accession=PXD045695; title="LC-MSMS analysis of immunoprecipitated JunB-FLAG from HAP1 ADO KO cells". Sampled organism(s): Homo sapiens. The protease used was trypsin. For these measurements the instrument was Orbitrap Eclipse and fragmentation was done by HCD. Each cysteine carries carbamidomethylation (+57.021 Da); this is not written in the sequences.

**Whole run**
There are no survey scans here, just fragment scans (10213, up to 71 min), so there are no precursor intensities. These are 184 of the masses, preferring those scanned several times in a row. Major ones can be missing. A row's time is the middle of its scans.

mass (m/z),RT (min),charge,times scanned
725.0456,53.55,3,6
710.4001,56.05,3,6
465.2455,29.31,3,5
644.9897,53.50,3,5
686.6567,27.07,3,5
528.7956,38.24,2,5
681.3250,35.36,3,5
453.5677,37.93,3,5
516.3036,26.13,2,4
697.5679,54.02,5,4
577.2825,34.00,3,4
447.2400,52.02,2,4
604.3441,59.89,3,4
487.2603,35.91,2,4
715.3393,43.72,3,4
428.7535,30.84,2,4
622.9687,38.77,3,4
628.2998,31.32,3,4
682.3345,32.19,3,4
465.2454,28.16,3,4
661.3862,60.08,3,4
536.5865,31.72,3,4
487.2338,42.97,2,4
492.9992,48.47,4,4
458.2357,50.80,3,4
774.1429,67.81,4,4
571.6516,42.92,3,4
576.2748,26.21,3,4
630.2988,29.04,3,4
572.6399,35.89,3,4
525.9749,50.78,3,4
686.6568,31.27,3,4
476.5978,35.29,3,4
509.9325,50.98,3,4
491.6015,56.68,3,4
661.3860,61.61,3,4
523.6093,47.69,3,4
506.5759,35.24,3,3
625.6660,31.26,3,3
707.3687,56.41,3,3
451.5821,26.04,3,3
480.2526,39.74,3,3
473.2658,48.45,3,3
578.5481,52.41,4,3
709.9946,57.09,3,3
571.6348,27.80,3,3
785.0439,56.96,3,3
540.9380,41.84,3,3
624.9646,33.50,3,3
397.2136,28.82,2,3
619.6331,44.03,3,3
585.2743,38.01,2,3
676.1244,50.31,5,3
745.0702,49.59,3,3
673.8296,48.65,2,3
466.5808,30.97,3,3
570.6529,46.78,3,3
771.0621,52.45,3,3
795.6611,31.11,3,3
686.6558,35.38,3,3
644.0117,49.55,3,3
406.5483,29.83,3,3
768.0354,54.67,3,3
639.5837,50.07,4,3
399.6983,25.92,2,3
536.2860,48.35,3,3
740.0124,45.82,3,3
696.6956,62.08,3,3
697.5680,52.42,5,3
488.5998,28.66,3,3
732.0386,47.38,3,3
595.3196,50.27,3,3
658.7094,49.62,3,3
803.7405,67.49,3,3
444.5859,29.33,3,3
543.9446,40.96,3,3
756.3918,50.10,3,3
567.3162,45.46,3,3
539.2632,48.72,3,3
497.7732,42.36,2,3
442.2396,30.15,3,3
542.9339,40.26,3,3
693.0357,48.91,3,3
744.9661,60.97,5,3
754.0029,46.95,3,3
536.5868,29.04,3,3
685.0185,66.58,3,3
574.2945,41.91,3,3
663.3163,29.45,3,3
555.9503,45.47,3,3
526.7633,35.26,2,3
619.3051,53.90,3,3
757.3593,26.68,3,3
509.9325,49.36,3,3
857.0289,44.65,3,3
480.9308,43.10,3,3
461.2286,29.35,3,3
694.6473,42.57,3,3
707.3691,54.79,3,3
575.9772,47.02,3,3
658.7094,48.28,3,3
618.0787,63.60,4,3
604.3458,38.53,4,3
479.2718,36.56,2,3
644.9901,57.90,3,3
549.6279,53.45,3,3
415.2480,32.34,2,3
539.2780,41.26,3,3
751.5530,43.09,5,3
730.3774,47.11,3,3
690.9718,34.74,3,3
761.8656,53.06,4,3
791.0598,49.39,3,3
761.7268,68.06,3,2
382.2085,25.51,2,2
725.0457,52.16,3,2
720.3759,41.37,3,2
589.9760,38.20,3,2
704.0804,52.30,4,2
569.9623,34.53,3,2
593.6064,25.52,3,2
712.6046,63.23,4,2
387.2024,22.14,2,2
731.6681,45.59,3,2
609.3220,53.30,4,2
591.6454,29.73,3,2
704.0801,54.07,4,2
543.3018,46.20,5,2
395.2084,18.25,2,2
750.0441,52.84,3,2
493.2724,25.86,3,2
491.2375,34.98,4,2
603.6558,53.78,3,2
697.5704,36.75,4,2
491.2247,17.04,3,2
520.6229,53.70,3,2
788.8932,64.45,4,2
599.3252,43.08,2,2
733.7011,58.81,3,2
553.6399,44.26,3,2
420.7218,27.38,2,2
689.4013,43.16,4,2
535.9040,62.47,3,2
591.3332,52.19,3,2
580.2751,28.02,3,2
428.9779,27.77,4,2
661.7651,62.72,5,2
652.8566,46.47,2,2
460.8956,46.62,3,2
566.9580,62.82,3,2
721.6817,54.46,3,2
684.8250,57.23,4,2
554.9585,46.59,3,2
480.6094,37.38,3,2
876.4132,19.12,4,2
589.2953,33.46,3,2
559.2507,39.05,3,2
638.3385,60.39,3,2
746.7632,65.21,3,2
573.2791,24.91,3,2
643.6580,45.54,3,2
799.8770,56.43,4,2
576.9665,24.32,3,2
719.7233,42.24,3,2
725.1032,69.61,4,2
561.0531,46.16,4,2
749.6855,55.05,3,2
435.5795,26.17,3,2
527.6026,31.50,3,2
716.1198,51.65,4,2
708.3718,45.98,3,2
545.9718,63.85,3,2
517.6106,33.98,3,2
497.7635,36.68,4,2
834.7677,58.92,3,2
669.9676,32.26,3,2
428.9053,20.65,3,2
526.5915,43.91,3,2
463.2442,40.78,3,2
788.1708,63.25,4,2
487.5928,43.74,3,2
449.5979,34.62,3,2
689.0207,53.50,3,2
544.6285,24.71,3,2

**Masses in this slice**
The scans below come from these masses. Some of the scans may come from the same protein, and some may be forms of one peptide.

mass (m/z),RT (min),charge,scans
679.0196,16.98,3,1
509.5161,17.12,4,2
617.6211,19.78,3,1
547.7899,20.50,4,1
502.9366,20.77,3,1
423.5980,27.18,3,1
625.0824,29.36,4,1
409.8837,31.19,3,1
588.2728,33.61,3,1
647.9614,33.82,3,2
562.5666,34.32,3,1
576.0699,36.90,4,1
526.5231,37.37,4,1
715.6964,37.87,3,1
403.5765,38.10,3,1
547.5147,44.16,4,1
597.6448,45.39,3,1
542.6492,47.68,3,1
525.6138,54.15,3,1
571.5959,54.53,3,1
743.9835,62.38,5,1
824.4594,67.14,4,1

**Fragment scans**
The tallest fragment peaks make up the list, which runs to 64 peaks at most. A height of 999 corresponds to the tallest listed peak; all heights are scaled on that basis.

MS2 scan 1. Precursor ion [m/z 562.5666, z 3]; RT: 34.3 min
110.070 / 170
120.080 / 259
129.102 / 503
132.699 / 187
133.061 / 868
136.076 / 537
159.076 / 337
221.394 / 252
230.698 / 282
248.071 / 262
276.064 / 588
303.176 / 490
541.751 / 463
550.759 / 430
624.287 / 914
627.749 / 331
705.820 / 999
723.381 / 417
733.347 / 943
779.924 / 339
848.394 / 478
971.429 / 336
Fragment assignments: 110.070 -> immonium H, 120.080 -> immonium F, 136.076 -> immonium Y, 248.071 -> a2+, 276.064 -> b2+, 303.176 -> y3+, 541.751 -> y10-H2O++, 550.759 -> y10++, 624.287 -> y11++, 705.820 -> y12++, 733.347 -> y7+
Plausible peptides:
1) DCYFETHSVEDAGR	0.90
From: Tetratricopeptide repeat protein 5 (TTC5, Q8N0Z6)

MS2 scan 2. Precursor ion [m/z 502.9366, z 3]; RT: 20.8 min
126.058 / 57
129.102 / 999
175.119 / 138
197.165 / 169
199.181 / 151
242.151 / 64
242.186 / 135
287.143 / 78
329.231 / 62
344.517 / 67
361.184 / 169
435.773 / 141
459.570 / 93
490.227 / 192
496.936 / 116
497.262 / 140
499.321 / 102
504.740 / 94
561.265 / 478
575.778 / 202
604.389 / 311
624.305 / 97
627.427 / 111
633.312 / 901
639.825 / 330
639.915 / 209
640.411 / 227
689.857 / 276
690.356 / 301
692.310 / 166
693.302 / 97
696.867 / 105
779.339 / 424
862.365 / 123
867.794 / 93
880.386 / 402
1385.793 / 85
Fragment assignments: 175.119 -> y1+, 242.186 -> b2+, 361.184 -> y3+, 490.227 -> y4+, 496.936 -> precursor-H2O+++, 497.262 -> precursor-NH3+++, 499.321 -> b5+, 504.740 -> y9++, 561.265 -> y5+, 624.305 -> y12-H2O++, 627.427 -> b6+, 633.312 -> y12++, 689.857 -> y13++, 690.356 -> y13++ M+1, 692.310 -> y6+, 779.339 -> y7+, 862.365 -> y8-H2O+, 880.386 -> y8+
Plausible peptides:
1) KISGLKTSMAEGER	0.99
From: DNA-directed RNA polymerases I and III subunit RPAC2 (POLR1D, P0DPB6)

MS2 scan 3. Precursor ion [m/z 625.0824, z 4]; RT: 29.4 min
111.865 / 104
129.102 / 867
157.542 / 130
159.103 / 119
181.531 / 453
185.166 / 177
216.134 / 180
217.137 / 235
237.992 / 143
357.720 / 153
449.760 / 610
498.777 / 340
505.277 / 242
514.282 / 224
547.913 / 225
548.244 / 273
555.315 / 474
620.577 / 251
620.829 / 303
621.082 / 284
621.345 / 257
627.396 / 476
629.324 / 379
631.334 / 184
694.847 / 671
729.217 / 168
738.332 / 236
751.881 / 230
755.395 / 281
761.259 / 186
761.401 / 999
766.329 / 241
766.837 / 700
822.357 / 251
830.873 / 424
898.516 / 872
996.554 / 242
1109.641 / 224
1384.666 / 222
Fragment assignments: 216.134 -> b2+, 357.720 -> y7++, 449.760 -> y9++, 498.777 -> b9++, 505.277 -> y10-H2O++, 514.282 -> y10++, 555.315 -> b10++, 620.577 -> precursor-H2O++++, 620.829 -> b11++, 627.396 -> y6+, 629.324 -> y12++, 694.847 -> y13++, 761.401 -> y21+++, 898.516 -> y9+, 996.554 -> b9+, 1109.641 -> b10+
Plausible peptides:
1) SKSERPPTILMTEEPSSPKGAVR	0.90
From: F-actin-uncapping protein LRRC16A (CARMIL1, Q5VZK9)

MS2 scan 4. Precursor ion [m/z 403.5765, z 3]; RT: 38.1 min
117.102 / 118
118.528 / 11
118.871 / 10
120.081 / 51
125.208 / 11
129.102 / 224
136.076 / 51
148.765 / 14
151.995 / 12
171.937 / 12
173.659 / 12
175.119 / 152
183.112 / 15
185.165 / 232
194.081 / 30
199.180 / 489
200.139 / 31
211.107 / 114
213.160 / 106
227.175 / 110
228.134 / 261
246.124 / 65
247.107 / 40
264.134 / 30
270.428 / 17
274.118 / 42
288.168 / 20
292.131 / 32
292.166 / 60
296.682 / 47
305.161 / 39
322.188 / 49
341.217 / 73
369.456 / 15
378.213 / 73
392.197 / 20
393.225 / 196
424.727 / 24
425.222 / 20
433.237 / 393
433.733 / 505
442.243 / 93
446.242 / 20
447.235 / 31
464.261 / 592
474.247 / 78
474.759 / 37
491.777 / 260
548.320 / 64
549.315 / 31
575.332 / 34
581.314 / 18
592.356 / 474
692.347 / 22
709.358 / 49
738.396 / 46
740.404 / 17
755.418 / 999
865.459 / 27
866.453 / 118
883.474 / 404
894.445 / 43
Fragment assignments: 120.081 -> immonium F, 136.076 -> immonium Y, 175.119 -> y1+, 185.165 -> LV-CO internal, 199.180 -> a2+, 200.139 -> KA internal, 213.160 -> LV internal, 227.175 -> b2+, 228.134 -> VQ internal, 264.134 -> QY-CO internal, 288.168 -> y5-NH3++, 292.131 -> QY internal, 292.166 -> YK internal, 296.682 -> y5++, 305.161 -> y2-NH3+, 322.188 -> y2+, 341.217 -> LVQ internal, 378.213 -> y6++, 393.225 -> y3+, 433.733 -> y7-NH3++, 442.243 -> y7++, 447.235 -> y4-NH3+, 464.261 -> y4+, 491.777 -> y8++, 548.320 -> y9++, 575.332 -> y5-NH3+, 592.356 -> y5+, 738.396 -> y6-NH3+, 755.418 -> y6+, 866.453 -> y7-NH3+, 883.474 -> y7+
Plausible peptides:
1) LLVQYKAAFR	0.99
From: Vacuolar protein sorting-associated protein 28 homolog (VPS28, Q9UK41)

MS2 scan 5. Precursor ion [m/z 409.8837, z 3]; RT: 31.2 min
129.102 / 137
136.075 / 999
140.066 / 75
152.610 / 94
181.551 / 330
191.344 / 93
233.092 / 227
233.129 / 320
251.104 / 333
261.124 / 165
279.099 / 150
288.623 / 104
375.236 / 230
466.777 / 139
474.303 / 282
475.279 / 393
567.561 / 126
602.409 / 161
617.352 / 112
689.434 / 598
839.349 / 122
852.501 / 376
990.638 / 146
Fragment assignments: 136.075 -> immonium Y, 233.129 -> PY-CO internal, 251.104 -> a2+, 261.124 -> PY internal, 279.099 -> b2+, 375.236 -> y3+, 474.303 -> y4+, 475.279 -> y8++, 689.434 -> y6+, 852.501 -> y7+
Plausible peptides:
1) YDPYSKVLSR	0.99
From: 2-(3-amino-3-carboxypropyl)histidine synthase subunit 1 (DPH1, Q9BZG8)

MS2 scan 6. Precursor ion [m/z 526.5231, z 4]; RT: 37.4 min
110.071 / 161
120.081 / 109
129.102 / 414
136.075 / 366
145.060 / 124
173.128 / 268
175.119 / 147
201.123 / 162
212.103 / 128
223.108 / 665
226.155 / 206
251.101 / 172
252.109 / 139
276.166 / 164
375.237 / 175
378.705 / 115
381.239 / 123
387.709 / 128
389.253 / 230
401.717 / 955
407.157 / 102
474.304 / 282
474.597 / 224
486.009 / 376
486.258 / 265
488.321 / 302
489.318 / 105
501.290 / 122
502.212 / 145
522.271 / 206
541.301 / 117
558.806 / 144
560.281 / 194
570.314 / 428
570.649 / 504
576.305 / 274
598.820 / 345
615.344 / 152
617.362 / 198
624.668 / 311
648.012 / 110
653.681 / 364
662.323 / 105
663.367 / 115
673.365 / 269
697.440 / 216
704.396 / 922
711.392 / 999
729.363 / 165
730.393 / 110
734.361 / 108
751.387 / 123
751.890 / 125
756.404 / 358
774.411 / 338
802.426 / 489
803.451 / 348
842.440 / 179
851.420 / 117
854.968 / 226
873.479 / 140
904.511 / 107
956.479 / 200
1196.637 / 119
Fragment assignments: 120.081 -> immonium F, 136.075 -> immonium Y, 145.060 -> b2+, 175.119 -> y1+, 276.166 -> y2+, 375.237 -> y3+, 474.304 -> y4+, 474.597 -> y13+++, 522.271 -> precursor-NH3++++, 541.301 -> y15+++, 570.314 -> y16+++, 570.649 -> y16+++ M+1, 598.820 -> y11++, 624.668 -> y17+++, 653.681 -> y18+++, 711.392 -> y13++, 854.968 -> y16++, 956.479 -> b19-NH3++, 1196.637 -> y11+
Plausible peptides:
1) GSSYSSIPKFSSDASKVVTR	0.99
From: Filamin-C (FLNC, Q14315)

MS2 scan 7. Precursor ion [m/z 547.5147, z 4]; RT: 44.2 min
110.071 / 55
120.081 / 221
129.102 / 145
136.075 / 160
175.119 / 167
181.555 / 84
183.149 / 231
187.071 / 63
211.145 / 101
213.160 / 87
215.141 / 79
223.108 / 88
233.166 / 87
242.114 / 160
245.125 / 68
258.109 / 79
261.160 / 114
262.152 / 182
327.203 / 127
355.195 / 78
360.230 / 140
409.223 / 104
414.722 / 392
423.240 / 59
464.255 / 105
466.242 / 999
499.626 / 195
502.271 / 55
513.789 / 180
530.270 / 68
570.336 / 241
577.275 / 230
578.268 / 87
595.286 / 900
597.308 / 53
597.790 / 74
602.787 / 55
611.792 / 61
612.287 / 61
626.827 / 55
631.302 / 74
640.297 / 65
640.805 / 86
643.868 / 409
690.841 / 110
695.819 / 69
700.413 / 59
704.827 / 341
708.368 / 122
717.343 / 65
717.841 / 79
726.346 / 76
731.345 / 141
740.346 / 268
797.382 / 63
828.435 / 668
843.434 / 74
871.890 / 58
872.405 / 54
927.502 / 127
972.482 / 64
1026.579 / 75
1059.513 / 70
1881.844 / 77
Fragment assignments: 110.071 -> immonium H, 120.081 -> immonium F, 136.075 -> immonium Y, 175.119 -> y1+, 187.071 -> GE internal, 215.141 -> TL internal, 245.125 -> y2-NH3+, 258.109 -> GEA internal, 262.152 -> y2+, 409.223 -> y3+, 423.240 -> b4+, 466.242 -> y4+, 577.275 -> y5-H2O+, 578.268 -> y5-NH3+, 595.286 -> y5+, 602.787 -> b10-H2O++, 611.792 -> b10++, 631.302 -> b11-H2O++, 640.297 -> b11++, 695.819 -> b12-H2O++, 704.827 -> b12++, 708.368 -> y6+, 731.345 -> b13-H2O++, 740.346 -> b13++, 843.434 -> b7+, 972.482 -> b8+, 1059.513 -> b9+
Plausible peptides:
1) ATLHKYEESYGEALEGFSR	0.99
From: Tetratricopeptide repeat protein 5 (TTC5, Q8N0Z6)

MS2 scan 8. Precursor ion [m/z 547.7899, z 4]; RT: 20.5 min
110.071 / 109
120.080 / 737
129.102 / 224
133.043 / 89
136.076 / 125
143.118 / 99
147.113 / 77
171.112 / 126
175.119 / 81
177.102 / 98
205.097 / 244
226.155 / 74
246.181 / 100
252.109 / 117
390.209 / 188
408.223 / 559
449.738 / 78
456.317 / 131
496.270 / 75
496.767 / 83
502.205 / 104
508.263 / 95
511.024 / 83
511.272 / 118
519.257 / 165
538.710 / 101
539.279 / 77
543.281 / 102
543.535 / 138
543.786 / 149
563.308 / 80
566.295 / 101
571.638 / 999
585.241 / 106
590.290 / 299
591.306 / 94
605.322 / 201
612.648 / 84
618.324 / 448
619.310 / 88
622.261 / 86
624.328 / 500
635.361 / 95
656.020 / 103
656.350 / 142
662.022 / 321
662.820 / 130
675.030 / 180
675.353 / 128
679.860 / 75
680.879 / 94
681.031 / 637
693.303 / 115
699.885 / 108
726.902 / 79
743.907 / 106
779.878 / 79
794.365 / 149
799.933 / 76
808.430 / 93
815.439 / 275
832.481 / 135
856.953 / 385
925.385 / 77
Fragment assignments: 120.080 -> immonium F, 143.118 -> GL-CO internal, 171.112 -> GL internal, 175.119 -> y1+, 177.102 -> a2+, 205.097 -> b2+, 226.155 -> PK internal, 390.209 -> y4+, 408.223 -> y8++, 496.270 -> y14+++, 496.767 -> y19++++, 508.263 -> y10++, 511.024 -> y20++++, 511.272 -> y20++++ M+1, 519.257 -> y5+, 543.535 -> precursor-NH3++++, 543.786 -> precursor-NH3++++ M+1, 563.308 -> y11-H2O++, 571.638 -> y16+++, 590.290 -> y6+, 605.322 -> y17+++, 624.328 -> y18+++, 662.022 -> y19+++, 679.860 -> y13++, 681.031 -> y20+++, 743.907 -> y14++, 799.933 -> b15++, 808.430 -> y15++, 815.439 -> y8+, 856.953 -> y16++
Plausible peptides:
1) FGLGTPEKNTKAEPKAEAGSR	0.99
From: F-actin-uncapping protein LRRC16A (CARMIL1, Q5VZK9)

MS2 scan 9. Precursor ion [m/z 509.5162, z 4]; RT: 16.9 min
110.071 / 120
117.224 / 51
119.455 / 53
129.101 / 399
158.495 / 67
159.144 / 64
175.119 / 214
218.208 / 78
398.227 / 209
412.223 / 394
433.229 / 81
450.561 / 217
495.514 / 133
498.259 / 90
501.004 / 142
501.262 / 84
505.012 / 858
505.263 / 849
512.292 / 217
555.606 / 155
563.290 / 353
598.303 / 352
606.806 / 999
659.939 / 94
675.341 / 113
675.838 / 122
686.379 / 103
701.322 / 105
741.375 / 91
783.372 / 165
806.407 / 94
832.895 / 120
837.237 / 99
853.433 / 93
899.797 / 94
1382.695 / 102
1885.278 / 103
Fragment assignments: 110.071 -> immonium H, 175.119 -> y1+, 412.223 -> b8++, 450.561 -> y12+++, 505.012 -> precursor-H2O++++, 505.263 -> precursor-NH3++++, 512.292 -> y4+, 555.606 -> y15+++, 563.290 -> y10++, 598.303 -> y16+++, 606.806 -> y11++, 675.341 -> y12++, 675.838 -> y12++ M+1, 686.379 -> b7+, 783.372 -> y14++, 806.407 -> b8-NH3+, 832.895 -> y15++, 853.433 -> b17-H2O++
Plausible peptides:
1) GGKKVSEHSGGRDLDSLHR	0.90
From: Thioredoxin domain-containing protein 5 (TXNDC5, Q8NBS9)

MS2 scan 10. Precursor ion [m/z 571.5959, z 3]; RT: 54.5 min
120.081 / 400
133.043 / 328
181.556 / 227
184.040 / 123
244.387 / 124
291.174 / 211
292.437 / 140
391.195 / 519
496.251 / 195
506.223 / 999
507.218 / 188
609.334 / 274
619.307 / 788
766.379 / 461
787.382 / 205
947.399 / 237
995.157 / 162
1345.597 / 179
Fragment assignments: 120.081 -> immonium F, 133.043 -> immonium C(cam), 391.195 -> y3+, 496.251 -> b4-H2O+, 506.223 -> y4+, 609.334 -> b5-H2O+, 619.307 -> y5+, 766.379 -> y6+, 787.382 -> b6+
Plausible peptides:
1) ELRDLCCFLDSER	0.90
From: Coiled-coil domain-containing protein 85B (CCDC85B, Q15834)

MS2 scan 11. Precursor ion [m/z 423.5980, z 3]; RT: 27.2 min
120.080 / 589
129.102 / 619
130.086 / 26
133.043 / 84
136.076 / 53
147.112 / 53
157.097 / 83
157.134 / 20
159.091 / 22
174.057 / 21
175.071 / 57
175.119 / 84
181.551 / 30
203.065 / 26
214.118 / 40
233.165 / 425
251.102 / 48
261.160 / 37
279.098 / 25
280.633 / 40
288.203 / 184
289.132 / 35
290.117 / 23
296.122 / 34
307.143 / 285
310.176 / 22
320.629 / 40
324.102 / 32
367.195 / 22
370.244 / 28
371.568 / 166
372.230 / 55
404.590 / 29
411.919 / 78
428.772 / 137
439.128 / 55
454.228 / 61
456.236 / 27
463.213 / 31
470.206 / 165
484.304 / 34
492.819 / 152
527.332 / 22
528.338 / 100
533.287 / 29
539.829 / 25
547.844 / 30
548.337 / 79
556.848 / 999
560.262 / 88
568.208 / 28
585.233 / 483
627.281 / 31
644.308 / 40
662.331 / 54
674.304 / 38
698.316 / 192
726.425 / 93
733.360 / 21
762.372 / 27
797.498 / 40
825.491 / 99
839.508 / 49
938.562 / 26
Fragment assignments: 129.102 -> a2+, 157.097 -> b2+, 175.119 -> y1+, 214.118 -> b3+, 288.203 -> y2+, 370.244 -> GAKL internal, 371.568 -> y10+++, 372.230 -> y6++, 404.590 -> y11+++, 428.772 -> y7++, 484.304 -> y8-NH3++, 492.819 -> y8++, 528.338 -> y9++, 548.337 -> y10-NH3++, 556.848 -> y10++, 726.425 -> y6-NH3+, 839.508 -> y7-NH3+
Plausible peptides:
1) GVGAKLGLREIR	0.99
From: NADH dehydrogenase [ubiquinone] 1 alpha subcomplex subunit 2 (NDUFA2, O43678)

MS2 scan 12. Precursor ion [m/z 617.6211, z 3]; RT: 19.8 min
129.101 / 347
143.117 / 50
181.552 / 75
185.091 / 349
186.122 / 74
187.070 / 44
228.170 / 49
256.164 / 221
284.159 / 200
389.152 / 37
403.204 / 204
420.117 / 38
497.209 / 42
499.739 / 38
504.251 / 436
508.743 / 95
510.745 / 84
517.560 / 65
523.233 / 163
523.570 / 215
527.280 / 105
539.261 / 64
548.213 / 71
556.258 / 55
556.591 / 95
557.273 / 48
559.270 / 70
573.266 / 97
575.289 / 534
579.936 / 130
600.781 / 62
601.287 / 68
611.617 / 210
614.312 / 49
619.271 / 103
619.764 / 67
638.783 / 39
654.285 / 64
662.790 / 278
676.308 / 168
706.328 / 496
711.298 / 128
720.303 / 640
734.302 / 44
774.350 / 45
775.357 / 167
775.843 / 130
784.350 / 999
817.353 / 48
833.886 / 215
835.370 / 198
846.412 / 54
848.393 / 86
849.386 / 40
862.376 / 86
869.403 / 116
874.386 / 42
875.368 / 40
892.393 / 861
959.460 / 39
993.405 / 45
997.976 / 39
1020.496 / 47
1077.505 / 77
Fragment assignments: 185.091 -> b2+, 186.122 -> GK internal, 187.070 -> GE internal, 228.170 -> VK internal, 256.164 -> a3+, 284.159 -> b3+, 403.204 -> y4+, 420.117 -> DSCG internal, 499.739 -> b10-H2O++, 504.251 -> y5+, 508.743 -> b10++, 510.745 -> y10++, 523.233 -> y15+++, 523.570 -> y15+++ M+1, 527.280 -> b5+, 539.261 -> y11++, 556.258 -> y16+++, 556.591 -> y16+++ M+1, 557.273 -> y6-H2O+, 573.266 -> b11++, 575.289 -> y6+, 579.936 -> y17+++, 611.617 -> precursor-H2O+++, 614.312 -> b6+, 619.271 -> y12++, 638.783 -> b12++, 662.790 -> y13++, 706.328 -> y7+, 711.298 -> y14-H2O++, 720.303 -> y14++, 774.350 -> b7+, 775.843 -> y15-NH3++, 784.350 -> y15++, 817.353 -> y8-H2O+, 833.886 -> y16++, 835.370 -> y8+, 869.403 -> y17++, 874.386 -> y9-H2O+, 875.368 -> y9-NH3+, 892.393 -> y9+, 959.460 -> b9+, 1020.496 -> y10+, 1077.505 -> y11+
Plausible peptides:
1) (ac)-AAVKDSCGKGEMATGNGR	0.99
From: Prefoldin subunit 3 (VBP1, P61758)

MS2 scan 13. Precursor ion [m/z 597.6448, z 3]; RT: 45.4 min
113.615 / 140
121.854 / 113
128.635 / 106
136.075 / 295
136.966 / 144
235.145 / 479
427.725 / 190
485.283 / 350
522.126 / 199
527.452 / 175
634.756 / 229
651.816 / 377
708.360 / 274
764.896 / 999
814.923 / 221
Fragment assignments: 136.075 -> immonium Y, 235.145 -> a2+, 485.283 -> y4+, 651.816 -> y11++, 708.360 -> y12++, 764.896 -> y13++
Plausible peptides:
1) YVLLSIREGCDPVNR	0.90
From: Prolyl endopeptidase (PREP, P48147)

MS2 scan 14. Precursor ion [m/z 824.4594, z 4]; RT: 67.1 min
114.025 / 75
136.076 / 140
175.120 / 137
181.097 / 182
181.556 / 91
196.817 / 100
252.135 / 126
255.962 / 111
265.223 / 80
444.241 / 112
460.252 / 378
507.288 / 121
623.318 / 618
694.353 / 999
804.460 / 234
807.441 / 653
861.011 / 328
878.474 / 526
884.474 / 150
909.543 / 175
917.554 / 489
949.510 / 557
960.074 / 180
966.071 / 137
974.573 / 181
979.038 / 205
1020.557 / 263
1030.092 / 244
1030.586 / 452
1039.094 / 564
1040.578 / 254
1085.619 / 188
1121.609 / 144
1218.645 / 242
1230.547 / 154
Fragment assignments: 136.076 -> immonium Y, 175.120 -> y1+, 460.252 -> y4+, 623.318 -> y5+, 694.353 -> y6+, 804.460 -> b16++, 807.441 -> y7+, 861.011 -> b17++, 878.474 -> y8+, 884.474 -> b9+, 917.554 -> b18++, 949.510 -> y9+, 966.071 -> b19-NH3++, 974.573 -> b19++, 979.038 -> y18++, 1020.557 -> y10+, 1030.092 -> b20-H2O++, 1030.586 -> b20-NH3++, 1039.094 -> b20++, 1085.619 -> y20++, 1121.609 -> y11+, 1218.645 -> y12+
Plausible peptides:
1) QATKDAGVIAGLNVLRIINEPTAAAIAYGLDR	0.99
From: Heat shock 70 kDa protein 1A (HSPA1A, P0DMV8)

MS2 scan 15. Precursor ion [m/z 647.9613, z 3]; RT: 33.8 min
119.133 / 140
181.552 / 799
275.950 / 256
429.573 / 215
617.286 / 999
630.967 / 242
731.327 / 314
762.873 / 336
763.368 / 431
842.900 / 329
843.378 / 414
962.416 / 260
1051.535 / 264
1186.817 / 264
Fragment assignments: 617.286 -> y5+, 731.327 -> y6+, 1051.535 -> b10+
Plausible peptides:
1) SPFPVHVSEACNPNACR	0.60
From: Filamin-C (FLNC, Q14315), if the peptide is right

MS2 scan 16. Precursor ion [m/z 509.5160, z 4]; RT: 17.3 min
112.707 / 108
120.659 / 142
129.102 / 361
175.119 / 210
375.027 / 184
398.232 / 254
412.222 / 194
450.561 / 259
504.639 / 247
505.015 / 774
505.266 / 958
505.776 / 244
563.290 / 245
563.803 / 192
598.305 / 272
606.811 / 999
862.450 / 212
The same precursor as scan 9 and at about the same time. Shared peaks include that scan's b8++, y1+, y10++, y11++, y12+++ and y16+++.
Fragment assignments: 175.119 -> y1+, 412.222 -> b8++, 450.561 -> y12+++, 505.015 -> precursor-H2O++++, 505.266 -> precursor-NH3++++, 563.290 -> y10++, 598.305 -> y16+++, 606.811 -> y11++, 862.450 -> b17++
Plausible peptides:
1) GGKKVSEHSGGRDLDSLHR	0.90
From: Thioredoxin domain-containing protein 5 (TXNDC5, Q8NBS9)

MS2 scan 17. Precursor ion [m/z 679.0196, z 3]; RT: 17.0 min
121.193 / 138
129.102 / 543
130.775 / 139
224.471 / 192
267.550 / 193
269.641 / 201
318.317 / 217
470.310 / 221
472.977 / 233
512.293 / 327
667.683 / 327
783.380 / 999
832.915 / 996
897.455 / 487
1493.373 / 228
The same neutral mass as scan 9, in a different charge state and at about the same time. Shared peaks include scan 9's y4+, y14++ and y15++.
Fragment assignments: 470.310 -> b5+, 512.293 -> y4+, 783.380 -> y14++, 832.915 -> y15++
Plausible peptides:
1) GGKKVSEHSGGRDLDSLHR	0.60
From: Thioredoxin domain-containing protein 5 (TXNDC5, Q8NBS9), if the peptide is right

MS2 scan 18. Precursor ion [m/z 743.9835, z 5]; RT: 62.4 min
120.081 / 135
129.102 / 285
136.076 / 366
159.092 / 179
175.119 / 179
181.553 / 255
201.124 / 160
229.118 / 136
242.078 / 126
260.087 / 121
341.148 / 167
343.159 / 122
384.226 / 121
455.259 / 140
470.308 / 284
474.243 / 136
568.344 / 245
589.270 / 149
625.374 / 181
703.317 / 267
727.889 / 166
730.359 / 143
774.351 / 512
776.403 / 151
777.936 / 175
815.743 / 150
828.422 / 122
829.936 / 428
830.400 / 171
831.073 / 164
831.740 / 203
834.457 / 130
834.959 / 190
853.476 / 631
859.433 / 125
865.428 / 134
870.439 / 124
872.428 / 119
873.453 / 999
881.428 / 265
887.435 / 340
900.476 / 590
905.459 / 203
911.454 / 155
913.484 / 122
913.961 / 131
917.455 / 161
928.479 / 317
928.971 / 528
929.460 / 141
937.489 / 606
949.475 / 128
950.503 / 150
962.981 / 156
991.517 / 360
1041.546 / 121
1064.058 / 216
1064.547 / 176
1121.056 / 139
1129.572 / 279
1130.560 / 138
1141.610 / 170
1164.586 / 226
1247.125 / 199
Fragment assignments: 120.081 -> immonium F, 136.076 -> immonium Y, 175.119 -> y1+, 343.159 -> y6-H2O++, 384.226 -> b4+, 455.259 -> b5+, 474.243 -> y4+, 568.344 -> b6+, 589.270 -> y5+, 625.374 -> b7+, 703.317 -> y6+, 774.351 -> y7+, 831.073 -> y22+++, 853.476 -> b9+, 859.433 -> b17-NH3++, 887.435 -> y8+, 913.484 -> y16++, 917.455 -> y25+++, 937.489 -> b19-NH3++, 991.517 -> y18++, 1121.056 -> y20++, 1129.572 -> y10+, 1164.586 -> y21++
Plausible peptides:
1) (ac)-AKAAAIGIDLGTTYSCVGVFQHGKVEIIANDQGNR	0.80
From: Heat shock 70 kDa protein 1A (HSPA1A, P0DMV8), if the peptide is right

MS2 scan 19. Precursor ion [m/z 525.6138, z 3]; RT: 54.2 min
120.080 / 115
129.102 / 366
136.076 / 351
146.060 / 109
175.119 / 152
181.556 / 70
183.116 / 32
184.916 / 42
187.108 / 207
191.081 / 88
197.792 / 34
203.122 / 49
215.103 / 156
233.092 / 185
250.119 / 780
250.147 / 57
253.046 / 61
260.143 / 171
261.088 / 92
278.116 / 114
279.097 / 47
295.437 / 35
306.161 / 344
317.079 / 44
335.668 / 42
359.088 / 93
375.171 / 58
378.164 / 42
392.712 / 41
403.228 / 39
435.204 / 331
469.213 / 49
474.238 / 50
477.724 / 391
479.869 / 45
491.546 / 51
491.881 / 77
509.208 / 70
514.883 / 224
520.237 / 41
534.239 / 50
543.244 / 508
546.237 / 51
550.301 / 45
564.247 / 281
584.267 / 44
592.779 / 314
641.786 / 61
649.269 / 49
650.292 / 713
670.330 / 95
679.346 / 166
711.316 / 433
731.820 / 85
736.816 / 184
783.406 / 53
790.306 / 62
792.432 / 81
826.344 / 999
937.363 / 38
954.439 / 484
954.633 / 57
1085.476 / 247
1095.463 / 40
Fragment assignments: 120.080 -> immonium F, 175.119 -> y1+, 335.668 -> b5++, 403.228 -> y3+, 550.301 -> y4+, 670.330 -> b5+, 679.346 -> y5+, 783.406 -> b6+, 792.432 -> y6+
Plausible peptides:
1) QREQQLLEFLDR	0.90
From: Tetratricopeptide repeat protein 5 (TTC5, Q8N0Z6)

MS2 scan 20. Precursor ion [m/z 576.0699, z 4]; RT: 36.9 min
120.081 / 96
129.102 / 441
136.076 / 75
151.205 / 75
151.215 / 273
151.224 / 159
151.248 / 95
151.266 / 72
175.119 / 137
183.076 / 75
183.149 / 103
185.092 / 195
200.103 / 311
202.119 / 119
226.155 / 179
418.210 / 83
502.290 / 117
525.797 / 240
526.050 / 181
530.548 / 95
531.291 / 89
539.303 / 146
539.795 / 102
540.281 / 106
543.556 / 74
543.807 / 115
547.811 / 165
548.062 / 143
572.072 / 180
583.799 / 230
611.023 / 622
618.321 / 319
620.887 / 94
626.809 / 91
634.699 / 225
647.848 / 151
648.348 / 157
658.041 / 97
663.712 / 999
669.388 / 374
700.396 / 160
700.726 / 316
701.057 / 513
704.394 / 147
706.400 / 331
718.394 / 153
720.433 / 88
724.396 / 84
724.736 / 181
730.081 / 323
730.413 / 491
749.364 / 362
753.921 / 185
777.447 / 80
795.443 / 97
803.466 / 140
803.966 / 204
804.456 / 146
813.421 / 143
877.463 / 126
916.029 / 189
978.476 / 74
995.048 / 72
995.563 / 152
Fragment assignments: 175.119 -> y1+, 185.092 -> b2+, 200.103 -> AQ internal, 226.155 -> PK internal, 418.210 -> y3+, 531.291 -> y4+, 540.281 -> y9++, 547.811 -> y20++++, 548.062 -> y20++++ M+1, 583.799 -> y10++, 611.023 -> y16+++, 618.321 -> y5+, 634.699 -> y17+++, 647.848 -> y11++, 648.348 -> y11++ M+1, 663.712 -> y18+++, 704.394 -> y12++, 706.400 -> y19+++, 730.081 -> y20+++, 730.413 -> y20+++ M+1, 749.364 -> y6+, 753.921 -> y13++, 795.443 -> b8+, 803.466 -> y14++, 803.966 -> y14++ M+1, 877.463 -> y7+, 916.029 -> y16++, 995.048 -> y18++
Plausible peptides:
1) (ac)-AAQSAPKVVLKSTTKMSLNER	0.98
From: Chromatin target of PRMT1 protein (CHTOP, Q9Y3Y2)

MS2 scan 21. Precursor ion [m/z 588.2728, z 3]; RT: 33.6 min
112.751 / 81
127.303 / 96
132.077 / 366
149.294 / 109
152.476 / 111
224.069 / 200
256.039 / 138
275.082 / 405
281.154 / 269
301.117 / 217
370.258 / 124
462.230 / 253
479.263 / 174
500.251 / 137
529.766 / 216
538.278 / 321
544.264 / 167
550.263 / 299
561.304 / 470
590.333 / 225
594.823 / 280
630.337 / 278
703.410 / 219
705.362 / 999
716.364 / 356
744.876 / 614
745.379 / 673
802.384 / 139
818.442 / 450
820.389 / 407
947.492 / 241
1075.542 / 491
Fragment assignments: 275.082 -> b2+, 301.117 -> GGDA internal, 462.230 -> y4+, 529.766 -> y9-NH3++, 538.278 -> y9++, 550.263 -> y15+++, 590.333 -> y5+, 594.823 -> y10++, 630.337 -> y11++, 703.410 -> y6+, 716.364 -> y13++, 744.876 -> y14++, 745.379 -> y14++ M+1, 818.442 -> y7+, 947.492 -> y8+, 1075.542 -> y9+
Plausible peptides:
1) NCGGDAIQEDLKSAER	0.99
From: F-actin-uncapping protein LRRC16A (CARMIL1, Q5VZK9)

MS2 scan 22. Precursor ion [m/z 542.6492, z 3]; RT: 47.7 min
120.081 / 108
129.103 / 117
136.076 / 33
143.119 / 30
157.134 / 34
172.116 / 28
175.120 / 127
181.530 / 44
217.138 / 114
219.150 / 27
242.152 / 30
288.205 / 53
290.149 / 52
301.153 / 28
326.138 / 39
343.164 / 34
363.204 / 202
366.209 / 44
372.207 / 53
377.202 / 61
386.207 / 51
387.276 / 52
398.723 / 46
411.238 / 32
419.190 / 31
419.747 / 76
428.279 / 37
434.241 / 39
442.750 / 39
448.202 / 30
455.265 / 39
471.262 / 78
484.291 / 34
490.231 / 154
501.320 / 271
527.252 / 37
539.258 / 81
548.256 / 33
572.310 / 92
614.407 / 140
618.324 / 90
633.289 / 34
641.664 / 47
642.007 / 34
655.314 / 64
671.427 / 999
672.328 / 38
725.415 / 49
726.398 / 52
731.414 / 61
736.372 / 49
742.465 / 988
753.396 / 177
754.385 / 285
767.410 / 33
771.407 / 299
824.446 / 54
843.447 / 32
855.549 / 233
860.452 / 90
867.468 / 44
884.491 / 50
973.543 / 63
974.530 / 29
Fragment assignments: 175.120 -> y1+, 242.152 -> IAG internal, 288.205 -> y2+, 301.153 -> b3+, 343.164 -> DAGV internal, 377.202 -> b8-H2O++, 386.207 -> b8++, 387.276 -> y3+, 411.238 -> b4-H2O+, 428.279 -> y8++, 434.241 -> b9-NH3++, 442.750 -> b9++, 484.291 -> y4-NH3+, 501.320 -> y4+, 527.252 -> b5-NH3+, 614.407 -> y5+, 655.314 -> b7-NH3+, 671.427 -> y6+, 742.465 -> y7+, 753.396 -> b8-H2O+, 754.385 -> b8-NH3+, 771.407 -> b8+, 855.549 -> y8+, 867.468 -> b9-NH3+, 884.491 -> b9+
Plausible peptides:
1) QATKDAGVIAGLNVLR	0.99
From: Heat shock 70 kDa protein 1A (HSPA1A, P0DMV8) (or a close relative)

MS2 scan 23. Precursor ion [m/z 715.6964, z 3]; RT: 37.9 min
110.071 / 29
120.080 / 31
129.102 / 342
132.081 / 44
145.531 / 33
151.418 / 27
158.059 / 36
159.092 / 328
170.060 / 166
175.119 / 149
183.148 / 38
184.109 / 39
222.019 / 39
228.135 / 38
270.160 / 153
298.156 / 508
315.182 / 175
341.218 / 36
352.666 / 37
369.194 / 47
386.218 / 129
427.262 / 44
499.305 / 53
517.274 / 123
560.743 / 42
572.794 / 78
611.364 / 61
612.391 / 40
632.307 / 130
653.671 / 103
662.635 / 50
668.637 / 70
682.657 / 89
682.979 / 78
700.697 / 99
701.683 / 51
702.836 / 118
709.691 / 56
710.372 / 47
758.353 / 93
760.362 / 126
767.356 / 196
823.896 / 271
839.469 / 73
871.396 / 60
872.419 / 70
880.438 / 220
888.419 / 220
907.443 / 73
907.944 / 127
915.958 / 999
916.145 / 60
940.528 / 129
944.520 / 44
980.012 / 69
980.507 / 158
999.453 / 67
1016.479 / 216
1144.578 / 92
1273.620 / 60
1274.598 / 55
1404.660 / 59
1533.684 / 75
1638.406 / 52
Fragment assignments: 159.092 -> immonium W, 175.119 -> y1+, 228.135 -> QV internal, 298.156 -> b2-NH3+, 315.182 -> b2+, 369.194 -> b3-NH3+, 386.218 -> b3+, 499.305 -> b4+, 517.274 -> y4+, 572.794 -> y9++, 612.391 -> b5+, 632.307 -> y5+, 653.671 -> y16+++, 702.836 -> y11++, 709.691 -> precursor-H2O+++, 758.353 -> y12-H2O++, 760.362 -> y6+, 767.356 -> y12++, 823.896 -> y13++, 871.396 -> y7-NH3+, 880.438 -> y14++, 888.419 -> y7+, 907.443 -> y15-NH3++, 907.944 -> y15-NH3++ M+1, 915.958 -> y15++, 980.012 -> y16++, 980.507 -> y16++ M+1, 999.453 -> y8-NH3+, 1016.479 -> y8+, 1144.578 -> y9+, 1273.620 -> y10+, 1404.660 -> y11+, 1533.684 -> y12+
Plausible peptides:
1) WKALIEMEKQQQDQVDR	0.99
From: Non-POU domain-containing octamer-binding protein (NONO, Q15233)

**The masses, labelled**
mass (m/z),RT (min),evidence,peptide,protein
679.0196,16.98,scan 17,GGKKVSEHSGGRDLDSLHR (uncertain),"TXNDC5, if the peptide is right"
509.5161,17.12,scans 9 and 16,GGKKVSEHSGGRDLDSLHR,TXNDC5
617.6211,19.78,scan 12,(ac)-AAVKDSCGKGEMATGNGR,VBP1
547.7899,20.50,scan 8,FGLGTPEKNTKAEPKAEAGSR,CARMIL1
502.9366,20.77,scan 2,KISGLKTSMAEGER,POLR1D
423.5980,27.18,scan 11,GVGAKLGLREIR,NDUFA2
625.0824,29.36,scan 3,SKSERPPTILMTEEPSSPKGAVR,CARMIL1
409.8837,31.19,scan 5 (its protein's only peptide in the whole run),YDPYSKVLSR,DPH1 (rests on one peptide)
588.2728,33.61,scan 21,NCGGDAIQEDLKSAER,CARMIL1
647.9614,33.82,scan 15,SPFPVHVSEACNPNACR (uncertain),"FLNC, if the peptide is right"
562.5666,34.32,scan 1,DCYFETHSVEDAGR,TTC5
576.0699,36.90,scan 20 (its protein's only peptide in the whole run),(ac)-AAQSAPKVVLKSTTKMSLNER,CHTOP (rests on one peptide)
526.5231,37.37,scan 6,GSSYSSIPKFSSDASKVVTR,FLNC
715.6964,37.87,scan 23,WKALIEMEKQQQDQVDR,NONO
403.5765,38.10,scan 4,LLVQYKAAFR,VPS28
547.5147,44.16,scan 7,ATLHKYEESYGEALEGFSR,TTC5
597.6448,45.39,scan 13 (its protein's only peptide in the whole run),YVLLSIREGCDPVNR,PREP (rests on one peptide)
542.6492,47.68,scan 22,QATKDAGVIAGLNVLR,HSPA1A (or a close relative)
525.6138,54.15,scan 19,QREQQLLEFLDR,TTC5
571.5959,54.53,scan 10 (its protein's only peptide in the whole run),ELRDLCCFLDSER,CCDC85B (rests on one peptide)
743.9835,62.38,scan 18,(ac)-AKAAAIGIDLGTTYSCVGVFQHGKVEIIANDQGNR (uncertain),"HSPA1A, if the peptide is right"
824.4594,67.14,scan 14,QATKDAGVIAGLNVLRIINEPTAAAIAYGLDR,HSPA1A

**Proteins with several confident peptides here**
- Scans 1, 7 and 19: 3 peptides of Tetratricopeptide repeat protein 5 (TTC5, Q8N0Z6). These scans cover residues 28-41, 231-249 and 262-273 of its 440 residues.
- Scans 3, 8 and 21: 3 peptides of F-actin-uncapping protein LRRC16A (CARMIL1, Q5VZK9). These scans cover residues 707-722, 1078-1100 and 1224-1244 of its 1371 residues.
- Scans 14 and 22: 2 peptides of Heat shock 70 kDa protein 1A (HSPA1A, P0DMV8). These scans cover residues 156-187 of its 641 residues. 1 of the peptides could also come from a close relative. Scan 18 may belong here too.